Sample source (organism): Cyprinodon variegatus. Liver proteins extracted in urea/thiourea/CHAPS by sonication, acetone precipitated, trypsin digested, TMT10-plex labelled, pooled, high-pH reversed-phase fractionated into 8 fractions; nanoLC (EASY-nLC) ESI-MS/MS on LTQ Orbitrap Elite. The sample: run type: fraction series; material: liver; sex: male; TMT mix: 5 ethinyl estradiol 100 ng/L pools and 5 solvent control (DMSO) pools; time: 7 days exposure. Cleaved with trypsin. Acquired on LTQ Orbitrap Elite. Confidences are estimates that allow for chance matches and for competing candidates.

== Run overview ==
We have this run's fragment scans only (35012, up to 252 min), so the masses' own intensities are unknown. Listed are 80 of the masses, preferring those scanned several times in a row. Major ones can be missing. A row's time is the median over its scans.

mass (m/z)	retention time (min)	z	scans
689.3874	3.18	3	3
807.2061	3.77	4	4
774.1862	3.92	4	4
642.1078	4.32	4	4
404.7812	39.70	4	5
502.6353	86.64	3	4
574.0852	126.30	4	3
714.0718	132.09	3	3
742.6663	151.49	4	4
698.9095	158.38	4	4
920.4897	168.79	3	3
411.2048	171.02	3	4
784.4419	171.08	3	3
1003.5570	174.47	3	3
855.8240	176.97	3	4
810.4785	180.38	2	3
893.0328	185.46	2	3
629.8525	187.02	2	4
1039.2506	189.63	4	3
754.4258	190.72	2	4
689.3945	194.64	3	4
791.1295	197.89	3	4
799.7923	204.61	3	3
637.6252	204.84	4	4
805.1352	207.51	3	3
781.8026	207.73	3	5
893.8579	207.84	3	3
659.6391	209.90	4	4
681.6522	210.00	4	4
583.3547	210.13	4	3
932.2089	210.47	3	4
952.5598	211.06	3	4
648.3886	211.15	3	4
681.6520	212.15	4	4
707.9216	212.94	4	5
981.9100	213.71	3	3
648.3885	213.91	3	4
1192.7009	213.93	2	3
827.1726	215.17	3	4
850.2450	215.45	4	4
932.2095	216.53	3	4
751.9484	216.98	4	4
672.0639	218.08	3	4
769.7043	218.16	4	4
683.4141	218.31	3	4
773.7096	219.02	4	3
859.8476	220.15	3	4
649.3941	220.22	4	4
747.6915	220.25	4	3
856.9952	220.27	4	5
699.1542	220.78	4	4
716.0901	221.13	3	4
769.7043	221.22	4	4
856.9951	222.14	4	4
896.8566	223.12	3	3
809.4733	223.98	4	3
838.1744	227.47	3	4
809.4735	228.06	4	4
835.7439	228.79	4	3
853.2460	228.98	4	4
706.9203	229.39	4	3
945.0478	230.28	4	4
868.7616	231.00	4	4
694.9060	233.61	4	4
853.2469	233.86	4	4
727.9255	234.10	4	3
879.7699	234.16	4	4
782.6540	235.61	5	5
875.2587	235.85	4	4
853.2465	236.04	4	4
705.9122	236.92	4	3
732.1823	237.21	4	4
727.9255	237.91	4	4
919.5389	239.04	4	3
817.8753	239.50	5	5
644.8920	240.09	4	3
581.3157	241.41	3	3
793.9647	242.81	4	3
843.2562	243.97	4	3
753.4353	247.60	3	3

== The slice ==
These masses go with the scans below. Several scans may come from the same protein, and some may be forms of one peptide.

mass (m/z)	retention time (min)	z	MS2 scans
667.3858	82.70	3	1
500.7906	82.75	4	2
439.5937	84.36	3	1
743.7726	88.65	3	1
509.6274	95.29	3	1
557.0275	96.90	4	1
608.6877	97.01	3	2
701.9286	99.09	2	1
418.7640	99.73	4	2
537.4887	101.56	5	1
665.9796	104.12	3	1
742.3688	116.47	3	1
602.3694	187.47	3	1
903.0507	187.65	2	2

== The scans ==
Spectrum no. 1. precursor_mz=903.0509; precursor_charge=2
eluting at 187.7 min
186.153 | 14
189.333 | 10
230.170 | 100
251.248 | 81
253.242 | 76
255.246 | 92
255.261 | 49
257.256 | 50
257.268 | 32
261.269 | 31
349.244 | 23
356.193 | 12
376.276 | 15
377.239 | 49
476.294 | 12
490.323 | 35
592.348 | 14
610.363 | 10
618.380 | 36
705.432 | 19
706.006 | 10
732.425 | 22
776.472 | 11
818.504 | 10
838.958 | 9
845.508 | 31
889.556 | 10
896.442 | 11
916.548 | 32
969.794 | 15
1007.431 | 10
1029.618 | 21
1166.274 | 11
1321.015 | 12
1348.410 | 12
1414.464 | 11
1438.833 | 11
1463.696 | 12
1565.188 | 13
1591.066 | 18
Possible peptides: {"[+229.1629]-FLQNLALALSEK[+229.1629]": "almost certain"}
From: Hemoglobin subunit alpha-A (A0A3Q2D3G2) (or a close relative)
Fragment assignments:
230.170,cleaved tag
349.244,a1
356.193,internal LQN
376.276,y1
377.239,b1
490.323,b2
592.348,y3
618.380,b3
705.432,y4
732.425,b4
776.472,y5
845.508,b5
889.556,y6
916.548,b6

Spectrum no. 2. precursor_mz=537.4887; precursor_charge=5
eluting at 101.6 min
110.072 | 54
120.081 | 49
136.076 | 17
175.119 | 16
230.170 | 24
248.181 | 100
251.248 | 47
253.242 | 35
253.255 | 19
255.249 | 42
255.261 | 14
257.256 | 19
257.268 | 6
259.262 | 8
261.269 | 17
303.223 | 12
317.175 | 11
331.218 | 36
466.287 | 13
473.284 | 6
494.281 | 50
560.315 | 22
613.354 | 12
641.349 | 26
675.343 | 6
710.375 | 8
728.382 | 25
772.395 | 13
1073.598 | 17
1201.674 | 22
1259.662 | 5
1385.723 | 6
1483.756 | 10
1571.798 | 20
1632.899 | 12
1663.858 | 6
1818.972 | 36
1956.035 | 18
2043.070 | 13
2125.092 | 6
Possible peptides: {"[+229.1629]-TK[+229.1629]TYFSHWSDLSPDSAQVR": "highly likely"}
From: Hemoglobin subunit alpha-A (A0A3Q2D3G2) (or a close relative)
Fragment assignments:
110.072,immonium H
120.081,immonium F
136.076,immonium Y
175.119,y1
230.170,cleaved tag
303.223,a1
331.218,b1
473.284,y4
560.315,y5
675.343,y6
772.395,y7

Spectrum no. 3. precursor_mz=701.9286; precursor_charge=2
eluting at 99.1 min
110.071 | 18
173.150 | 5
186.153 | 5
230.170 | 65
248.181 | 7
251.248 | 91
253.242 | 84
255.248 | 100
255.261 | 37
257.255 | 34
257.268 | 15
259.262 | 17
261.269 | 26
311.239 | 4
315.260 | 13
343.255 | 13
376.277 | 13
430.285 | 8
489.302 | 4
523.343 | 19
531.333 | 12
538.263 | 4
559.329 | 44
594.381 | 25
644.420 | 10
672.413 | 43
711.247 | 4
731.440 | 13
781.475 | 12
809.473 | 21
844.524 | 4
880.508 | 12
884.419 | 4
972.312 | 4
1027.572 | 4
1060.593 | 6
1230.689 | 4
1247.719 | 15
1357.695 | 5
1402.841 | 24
Possible peptides: {"[+229.1629]-LSELHAFK[+229.1629]": "almost certain"}
From: Hemoglobin subunit alpha-A (A0A3Q2D3G2) (or a close relative)
Fragment assignments:
110.071,immonium H
230.170,cleaved tag
315.260,a1
343.255,b1
376.277,y1
430.285,b2
523.343,y2
531.333,a3
559.329,b3
594.381,y3
644.420,a4
672.413,b4
731.440,y4
781.475,a5
809.473,b5
844.524,y5
880.508,b6
1027.572,b7
1060.593,y7
1402.841,prec

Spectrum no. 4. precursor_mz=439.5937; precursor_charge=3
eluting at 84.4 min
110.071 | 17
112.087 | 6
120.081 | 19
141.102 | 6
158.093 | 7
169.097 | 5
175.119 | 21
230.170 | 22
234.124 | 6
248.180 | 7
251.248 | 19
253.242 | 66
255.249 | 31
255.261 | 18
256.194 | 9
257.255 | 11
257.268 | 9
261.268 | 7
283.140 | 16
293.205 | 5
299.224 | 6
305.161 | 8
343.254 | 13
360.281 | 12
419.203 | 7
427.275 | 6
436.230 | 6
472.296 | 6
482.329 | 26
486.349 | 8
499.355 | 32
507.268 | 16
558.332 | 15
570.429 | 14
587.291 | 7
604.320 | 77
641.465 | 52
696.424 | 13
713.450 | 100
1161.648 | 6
Possible peptides: {"[+229.1629]-LRVDPANFR": "almost certain"}
From: Hemoglobin subunit alpha-A (A0A3Q2D3G2) (or a close relative)
Fragment assignments:
112.087,immonium R-17
120.081,immonium F
141.102,internal PA-28
158.093,y1-17
169.097,internal PA
175.119,y1
230.170,cleaved tag
283.140,internal PAN
305.161,y2-17
343.254,b1
419.203,y3-17
436.230,y3
482.329,b2-17
499.355,b2
507.268,y4
570.429,a3
587.291,y5-17
604.320,y5
696.424,b4-17
713.450,b4

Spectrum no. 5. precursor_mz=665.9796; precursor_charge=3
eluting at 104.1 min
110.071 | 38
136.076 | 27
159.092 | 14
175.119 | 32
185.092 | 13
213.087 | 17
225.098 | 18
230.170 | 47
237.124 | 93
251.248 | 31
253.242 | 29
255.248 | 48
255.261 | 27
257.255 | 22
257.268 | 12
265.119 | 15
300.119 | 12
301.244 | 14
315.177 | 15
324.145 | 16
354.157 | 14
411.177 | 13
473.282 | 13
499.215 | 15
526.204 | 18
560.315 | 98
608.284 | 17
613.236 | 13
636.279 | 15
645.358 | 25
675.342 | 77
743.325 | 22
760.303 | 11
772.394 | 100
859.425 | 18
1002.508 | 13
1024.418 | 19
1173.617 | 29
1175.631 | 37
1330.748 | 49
Compared with scan 2, this peptide measures about 687.49 Da lighter. Recurring here: scan 2's y1, y4, y5, y6 and y7.
Possible peptides: {"TYFSHWSDLSPDSAQVR": "almost certain"}
From: Hemoglobin subunit alpha-A (A0A3Q2D3G2) (or a close relative)
Fragment assignments:
110.071,immonium H
136.076,immonium Y
159.092,immonium W
175.119,y1
185.092,internal SP
213.087,internal PD
225.098,internal SH
237.124,a2
265.119,b2
300.119,internal SPD
324.145,internal HW
411.177,internal SHW
473.282,y4
499.215,b4
526.204,internal HWSD
560.315,y5
608.284,a5
636.279,b5
675.342,y6
772.394,y7
859.425,y8
1024.418,b8

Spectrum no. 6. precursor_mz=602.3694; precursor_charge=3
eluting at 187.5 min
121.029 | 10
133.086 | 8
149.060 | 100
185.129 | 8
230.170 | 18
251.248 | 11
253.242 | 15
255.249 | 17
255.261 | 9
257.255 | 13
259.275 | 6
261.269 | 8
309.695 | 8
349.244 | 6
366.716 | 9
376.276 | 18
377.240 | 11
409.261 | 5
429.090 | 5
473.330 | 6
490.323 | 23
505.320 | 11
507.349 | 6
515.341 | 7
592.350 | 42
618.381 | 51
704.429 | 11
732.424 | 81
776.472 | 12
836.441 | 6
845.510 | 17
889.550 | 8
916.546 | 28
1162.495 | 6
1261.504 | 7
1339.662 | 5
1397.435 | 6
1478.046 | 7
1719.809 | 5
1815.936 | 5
The same neutral mass as scan 1, at another charge and at about the same time. Recurring here: that scan's b3, b4, b5, b6, y1, y3, y5 and y6.
Possible peptides: {"[+229.1629]-FLQNLALALSEK[+229.1629]": "almost certain"}
From: Hemoglobin subunit alpha-A (A0A3Q2D3G2) (or a close relative)
Fragment assignments:
185.129,internal LA
230.170,cleaved tag
349.244,a1
376.276,y1
377.240,b1
490.323,b2
505.320,y2
592.350,y3
618.381,b3
704.429,a4
732.424,b4
776.472,y5
845.510,b5
889.550,y6
916.546,b6

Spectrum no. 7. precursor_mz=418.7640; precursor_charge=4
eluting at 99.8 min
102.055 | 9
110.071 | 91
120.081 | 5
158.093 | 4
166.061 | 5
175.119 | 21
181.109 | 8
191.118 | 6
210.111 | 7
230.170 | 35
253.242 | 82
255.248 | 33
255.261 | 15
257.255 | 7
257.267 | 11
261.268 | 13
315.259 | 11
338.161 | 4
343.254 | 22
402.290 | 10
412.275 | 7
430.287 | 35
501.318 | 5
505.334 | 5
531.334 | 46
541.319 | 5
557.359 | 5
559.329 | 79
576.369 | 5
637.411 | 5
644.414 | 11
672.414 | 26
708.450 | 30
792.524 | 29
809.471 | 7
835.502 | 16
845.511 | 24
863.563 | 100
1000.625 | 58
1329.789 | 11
Against scan 3, the neutral mass is about 269.18 Da heavier. The peaks in common include scan 3's b1, b2, b3, b4 and b5. Moved by the same mass: that scan's y2 to 792.524 (y4 here), y3 to 863.563 (y5 here), y4 to 1000.625 (y6 here), y7 to 1329.789 (y9 here).
Possible peptides: {"[+229.1629]-LSELHAFK[+229.1629]LR": "almost certain"}
From: Hemoglobin subunit alpha-A (A0A3Q2D3G2) (or a close relative)
Fragment assignments:
102.055,immonium E
110.071,immonium H
120.081,immonium F
158.093,y1-17
175.119,y1
230.170,cleaved tag
315.259,a1
343.254,b1
402.290,a2
412.275,b2-18
430.287,b2
505.334,internal FK[+229.1629]
531.334,a3
541.319,b3-18
557.359,y7^2
559.329,b3
576.369,internal AFK[+229.1629]
644.414,a4
672.414,b4
792.524,y4
809.471,b5
863.563,y5
1000.625,y6
1329.789,y9

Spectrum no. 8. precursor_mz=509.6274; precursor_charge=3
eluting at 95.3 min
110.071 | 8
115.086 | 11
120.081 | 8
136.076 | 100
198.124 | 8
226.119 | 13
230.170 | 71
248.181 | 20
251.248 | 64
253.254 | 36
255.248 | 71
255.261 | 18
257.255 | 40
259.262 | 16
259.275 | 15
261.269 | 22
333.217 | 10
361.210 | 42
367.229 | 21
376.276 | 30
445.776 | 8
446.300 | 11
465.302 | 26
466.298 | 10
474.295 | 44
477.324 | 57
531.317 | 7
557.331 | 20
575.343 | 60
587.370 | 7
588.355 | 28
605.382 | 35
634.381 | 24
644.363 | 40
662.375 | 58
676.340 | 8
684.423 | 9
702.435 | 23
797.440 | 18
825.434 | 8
Possible peptides: {"[+229.1629]-MLTSYPQTK[+229.1629]": "almost certain"}
From: Hemoglobin subunit alpha-A (A0A3Q2D3G2) (or a close relative)
Fragment assignments:
136.076,immonium Y
198.124,internal PQ-28
226.119,internal PQ
230.170,cleaved tag
333.217,a1
361.210,b1
376.276,y1
446.300,a2
474.295,b2
477.324,y2
557.331,b3-18
575.343,b3
587.370,y3-18
588.355,y3-17
605.382,y3
634.381,a4
644.363,b4-18
662.375,b4
684.423,y4-18
702.435,y4
797.440,a5
825.434,b5

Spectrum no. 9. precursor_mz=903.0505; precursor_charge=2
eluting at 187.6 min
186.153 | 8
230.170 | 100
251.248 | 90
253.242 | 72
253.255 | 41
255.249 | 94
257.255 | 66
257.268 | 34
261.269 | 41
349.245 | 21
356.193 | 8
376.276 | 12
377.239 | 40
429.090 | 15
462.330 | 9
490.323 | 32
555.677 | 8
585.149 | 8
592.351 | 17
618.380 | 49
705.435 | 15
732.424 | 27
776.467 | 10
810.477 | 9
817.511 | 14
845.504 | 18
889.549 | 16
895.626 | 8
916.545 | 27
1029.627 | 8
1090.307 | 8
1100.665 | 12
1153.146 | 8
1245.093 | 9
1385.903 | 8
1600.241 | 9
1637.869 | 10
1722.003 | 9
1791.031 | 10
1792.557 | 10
The same neutral mass as scan 6, at another charge and at about the same time. Shared peaks include scan 6's b3, b4, b5, b6, y1, y3, y5 and y6.
Possible peptides: {"[+229.1629]-FLQNLALALSEK[+229.1629]": "almost certain"}
From: Hemoglobin subunit alpha-A (A0A3Q2D3G2) (or a close relative)
Fragment assignments:
230.170,cleaved tag
349.245,a1
356.193,internal LQN
376.276,y1
377.239,b1
462.330,a2
490.323,b2
592.351,y3
618.380,b3
705.435,y4
732.424,b4
776.467,y5
817.511,a5
845.504,b5
889.549,y6
916.545,b6
1029.627,b7
1100.665,b8

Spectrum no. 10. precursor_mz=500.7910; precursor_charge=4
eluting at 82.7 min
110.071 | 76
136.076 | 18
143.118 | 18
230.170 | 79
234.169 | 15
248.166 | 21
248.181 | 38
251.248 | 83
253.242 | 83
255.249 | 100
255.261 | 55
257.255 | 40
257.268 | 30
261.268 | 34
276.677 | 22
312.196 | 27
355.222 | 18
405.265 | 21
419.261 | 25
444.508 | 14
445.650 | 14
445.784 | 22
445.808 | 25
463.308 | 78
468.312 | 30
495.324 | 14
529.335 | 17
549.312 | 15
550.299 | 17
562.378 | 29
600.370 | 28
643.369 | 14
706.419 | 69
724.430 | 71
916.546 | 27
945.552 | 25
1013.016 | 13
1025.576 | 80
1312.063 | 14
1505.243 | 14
Possible peptides: {"K[+229.1629]HGATIMGAVGDAVSK[+229.1629]": "highly likely"}
From: Hemoglobin subunit alpha-A (A0A3Q2D3G2) (or a close relative)
Fragment assignments:
110.071,immonium H
230.170,cleaved tag
248.166,b2^2
276.677,b3^2
312.196,b4^2
419.261,b6^2
463.308,y2
495.324,b2
562.378,y3
706.419,b5-18
724.430,b5
1025.576,b8

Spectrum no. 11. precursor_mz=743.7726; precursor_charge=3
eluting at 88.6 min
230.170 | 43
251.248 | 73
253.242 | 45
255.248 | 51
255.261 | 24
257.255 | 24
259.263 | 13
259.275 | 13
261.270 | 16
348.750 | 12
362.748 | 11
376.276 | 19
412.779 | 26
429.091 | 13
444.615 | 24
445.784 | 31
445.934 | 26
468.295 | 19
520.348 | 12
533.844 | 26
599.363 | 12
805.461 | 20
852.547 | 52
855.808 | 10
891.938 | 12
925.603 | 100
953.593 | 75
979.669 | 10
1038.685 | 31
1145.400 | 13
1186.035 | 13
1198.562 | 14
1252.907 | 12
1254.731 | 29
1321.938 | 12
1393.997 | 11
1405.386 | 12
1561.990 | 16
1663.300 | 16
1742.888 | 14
Relative to scan 10, this peptide measures about 229.16 Da heavier. Moved by the same mass, divided by the ion's charge: scan 10's b2^2 to 362.748, b5 to 953.593, b6^2 to 533.844, b8 to 1254.731.
Possible peptides: {"[+229.1629]-K[+229.1629]HGATIMGAVGDAVSK[+229.1629]": "almost certain"}
From: Hemoglobin subunit alpha-A (A0A3Q2D3G2) (or a close relative)
Fragment assignments:
230.170,cleaved tag
362.748,b2^2
376.276,y1
468.295,b5-18^2
533.844,b6^2
599.363,b7^2
805.461,y6
852.547,b4
925.603,a5
953.593,b5
1254.731,b8

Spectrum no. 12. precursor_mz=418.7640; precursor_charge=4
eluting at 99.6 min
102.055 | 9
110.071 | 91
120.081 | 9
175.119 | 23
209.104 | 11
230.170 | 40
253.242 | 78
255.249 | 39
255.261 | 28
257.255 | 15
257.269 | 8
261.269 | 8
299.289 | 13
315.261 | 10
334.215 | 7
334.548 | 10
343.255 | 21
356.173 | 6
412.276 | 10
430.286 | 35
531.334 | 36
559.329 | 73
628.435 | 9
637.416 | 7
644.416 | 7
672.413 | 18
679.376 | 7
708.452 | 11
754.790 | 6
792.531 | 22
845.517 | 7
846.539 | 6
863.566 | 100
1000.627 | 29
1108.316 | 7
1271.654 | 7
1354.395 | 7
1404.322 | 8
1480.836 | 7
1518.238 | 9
Same precursor as scan 7 and at about the same time. Shared peaks include that scan's b1, b2, b3, b4, y1, y4, y5 and y6.
Possible peptides: {"[+229.1629]-LSELHAFK[+229.1629]LR": "almost certain"}
From: Hemoglobin subunit alpha-A (A0A3Q2D3G2) (or a close relative)
Fragment assignments:
102.055,immonium E
110.071,immonium H
120.081,immonium F
175.119,y1
209.104,internal HA
230.170,cleaved tag
315.261,a1
334.215,y6^3
343.255,b1
356.173,internal HAF
412.276,b2-18
430.286,b2
531.334,a3
559.329,b3
628.435,y3-17
644.416,a4
672.413,b4
792.531,y4
846.539,y5-17
863.566,y5
1000.627,y6

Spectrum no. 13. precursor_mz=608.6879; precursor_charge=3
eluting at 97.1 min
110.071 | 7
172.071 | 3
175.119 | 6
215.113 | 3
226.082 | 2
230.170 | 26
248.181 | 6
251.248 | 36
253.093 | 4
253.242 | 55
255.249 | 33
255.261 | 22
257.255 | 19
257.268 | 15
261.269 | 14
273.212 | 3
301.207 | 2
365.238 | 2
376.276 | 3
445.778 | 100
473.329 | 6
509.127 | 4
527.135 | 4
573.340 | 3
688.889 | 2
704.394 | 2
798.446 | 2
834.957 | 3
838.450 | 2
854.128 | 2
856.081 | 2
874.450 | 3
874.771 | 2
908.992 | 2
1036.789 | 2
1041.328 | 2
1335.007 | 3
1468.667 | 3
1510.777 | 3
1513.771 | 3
Possible peptides: {"[+229.1629]-AFWEK[+229.1629]C[+57.0215]APK[+229.1629]": "more likely than not"}
From: Hemoglobin subunit alpha-A (A0A3Q2D3G2) (or a close relative), if the peptide is right
Fragment assignments:
230.170,cleaved tag
273.212,a1
301.207,b1
376.276,y1
473.329,y2
688.889,y7^2
704.394,y4

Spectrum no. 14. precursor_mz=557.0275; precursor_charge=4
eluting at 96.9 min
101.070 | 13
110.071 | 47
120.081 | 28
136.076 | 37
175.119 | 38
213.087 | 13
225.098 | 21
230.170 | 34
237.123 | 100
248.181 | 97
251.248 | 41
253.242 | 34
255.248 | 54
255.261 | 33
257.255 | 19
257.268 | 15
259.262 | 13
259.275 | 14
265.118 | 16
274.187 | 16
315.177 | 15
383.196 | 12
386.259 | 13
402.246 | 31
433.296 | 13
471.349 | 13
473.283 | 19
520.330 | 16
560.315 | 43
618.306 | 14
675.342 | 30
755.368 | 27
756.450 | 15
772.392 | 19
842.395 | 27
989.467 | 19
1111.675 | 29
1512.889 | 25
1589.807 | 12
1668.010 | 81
Against scan 5, this peptide measures about 229.16 Da heavier. The peaks in common include scan 5's y1, y4, y5, y6 and y7.
Possible peptides: {"[+229.1629]-TYFSHWSDLSPDSAQVR": "highly likely"}
From: Hemoglobin subunit alpha-A (A0A3Q2D3G2) (or a close relative)
Fragment assignments:
101.070,immonium Q
110.071,immonium H
120.081,immonium F
136.076,immonium Y
175.119,y1
230.170,cleaved tag
274.187,y2
402.246,y3
473.283,y4
560.315,y5
675.342,y6
755.368,y7-17
772.392,y7
842.395,y8-17

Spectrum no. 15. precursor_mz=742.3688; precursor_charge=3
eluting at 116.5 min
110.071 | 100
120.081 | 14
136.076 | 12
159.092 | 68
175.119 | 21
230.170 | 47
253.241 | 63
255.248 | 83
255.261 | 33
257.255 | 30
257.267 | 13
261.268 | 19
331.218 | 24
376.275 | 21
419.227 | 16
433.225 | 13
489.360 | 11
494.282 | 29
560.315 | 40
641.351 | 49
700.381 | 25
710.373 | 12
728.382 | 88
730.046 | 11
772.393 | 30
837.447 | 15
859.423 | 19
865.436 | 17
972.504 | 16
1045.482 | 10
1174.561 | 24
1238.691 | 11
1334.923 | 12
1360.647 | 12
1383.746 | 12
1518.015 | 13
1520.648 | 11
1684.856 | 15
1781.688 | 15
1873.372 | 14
The same neutral mass as scan 14, in a different charge state, but 20 min later. Shared peaks include that scan's y1, y5 and y7.
Possible peptides: {"[+229.1629]-TYFSHWSDLSPDSAQVR": "almost certain"}
From: Hemoglobin subunit alpha-A (A0A3Q2D3G2) (or a close relative)
Fragment assignments:
110.071,immonium H
120.081,immonium F
136.076,immonium Y
159.092,immonium W
175.119,y1
230.170,cleaved tag
331.218,b1
433.225,b5^2
494.282,b2
560.315,y5
641.351,b3
700.381,a4
710.373,b4-18
728.382,b4
772.393,y7
837.447,a5
859.423,y8
865.436,b5
972.504,y9
1174.561,y11
1360.647,y12

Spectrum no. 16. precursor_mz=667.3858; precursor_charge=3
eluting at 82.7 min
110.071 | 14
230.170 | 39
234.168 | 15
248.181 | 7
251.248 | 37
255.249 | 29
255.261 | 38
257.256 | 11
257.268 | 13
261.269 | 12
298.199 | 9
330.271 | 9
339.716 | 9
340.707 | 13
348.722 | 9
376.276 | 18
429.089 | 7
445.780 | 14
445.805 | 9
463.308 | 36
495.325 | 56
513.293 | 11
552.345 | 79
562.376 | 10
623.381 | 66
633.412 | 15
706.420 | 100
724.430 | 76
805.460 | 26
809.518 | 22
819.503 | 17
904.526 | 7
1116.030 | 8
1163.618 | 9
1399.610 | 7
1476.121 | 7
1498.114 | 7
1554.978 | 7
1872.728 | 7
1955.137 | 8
Same neutral mass as scan 10, at another charge and at about the same time. The peaks in common include scan 10's b2, b5, y2 and y3.
Possible peptides: {"K[+229.1629]HGATIMGAVGDAVSK[+229.1629]": "almost certain"}
From: Hemoglobin subunit alpha-A (A0A3Q2D3G2) (or a close relative)
Fragment assignments:
110.071,immonium H
230.170,cleaved tag
330.271,a1
376.276,y1
463.308,y2
495.325,b2
513.293,b8^2
552.345,b3
562.376,y3
623.381,b4
633.412,y4
706.420,b5-18
724.430,b5
805.460,y6
819.503,b6-18
904.526,y7
1163.618,y10

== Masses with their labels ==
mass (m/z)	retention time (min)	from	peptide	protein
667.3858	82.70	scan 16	K[+229.1629]HGATIMGAVGDAVSK[+229.1629]	Hemoglobin subunit alpha-A (A0A3Q2D3G2) (or a close relative)
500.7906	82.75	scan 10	K[+229.1629]HGATIMGAVGDAVSK[+229.1629]	Hemoglobin subunit alpha-A (A0A3Q2D3G2) (or a close relative)
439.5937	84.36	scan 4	[+229.1629]-LRVDPANFR	Hemoglobin subunit alpha-A (A0A3Q2D3G2) (or a close relative)
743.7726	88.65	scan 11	[+229.1629]-K[+229.1629]HGATIMGAVGDAVSK[+229.1629]	Hemoglobin subunit alpha-A (A0A3Q2D3G2) (or a close relative)
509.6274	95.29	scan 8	[+229.1629]-MLTSYPQTK[+229.1629]	Hemoglobin subunit alpha-A (A0A3Q2D3G2) (or a close relative)
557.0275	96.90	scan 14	[+229.1629]-TYFSHWSDLSPDSAQVR	Hemoglobin subunit alpha-A (A0A3Q2D3G2) (or a close relative)
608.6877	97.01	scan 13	[+229.1629]-AFWEK[+229.1629]C[+57.0215]APK[+229.1629] (uncertain)	Hemoglobin subunit alpha-A (A0A3Q2D3G2) (or a close relative), if the peptide is right
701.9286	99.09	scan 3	[+229.1629]-LSELHAFK[+229.1629]	Hemoglobin subunit alpha-A (A0A3Q2D3G2) (or a close relative)
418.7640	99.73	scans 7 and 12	[+229.1629]-LSELHAFK[+229.1629]LR	Hemoglobin subunit alpha-A (A0A3Q2D3G2) (or a close relative)
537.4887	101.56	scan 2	[+229.1629]-TK[+229.1629]TYFSHWSDLSPDSAQVR	Hemoglobin subunit alpha-A (A0A3Q2D3G2) (or a close relative)
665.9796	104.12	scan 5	TYFSHWSDLSPDSAQVR	Hemoglobin subunit alpha-A (A0A3Q2D3G2) (or a close relative)
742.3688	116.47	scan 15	[+229.1629]-TYFSHWSDLSPDSAQVR	Hemoglobin subunit alpha-A (A0A3Q2D3G2) (or a close relative)
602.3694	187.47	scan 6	[+229.1629]-FLQNLALALSEK[+229.1629]	Hemoglobin subunit alpha-A (A0A3Q2D3G2) (or a close relative)
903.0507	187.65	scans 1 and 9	[+229.1629]-FLQNLALALSEK[+229.1629]	Hemoglobin subunit alpha-A (A0A3Q2D3G2) (or a close relative)

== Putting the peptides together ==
- Scans 1, 2, 3, 4, 5, 6, 7, 8, 9, 10, 11, 12, 14, 15 and 16: 8 peptides of Hemoglobin subunit alpha-A (A0A3Q2D3G2). These scans cover residues 33-74, 85-101 and 130-141 of its 143 residues. Scan 13 may belong here too.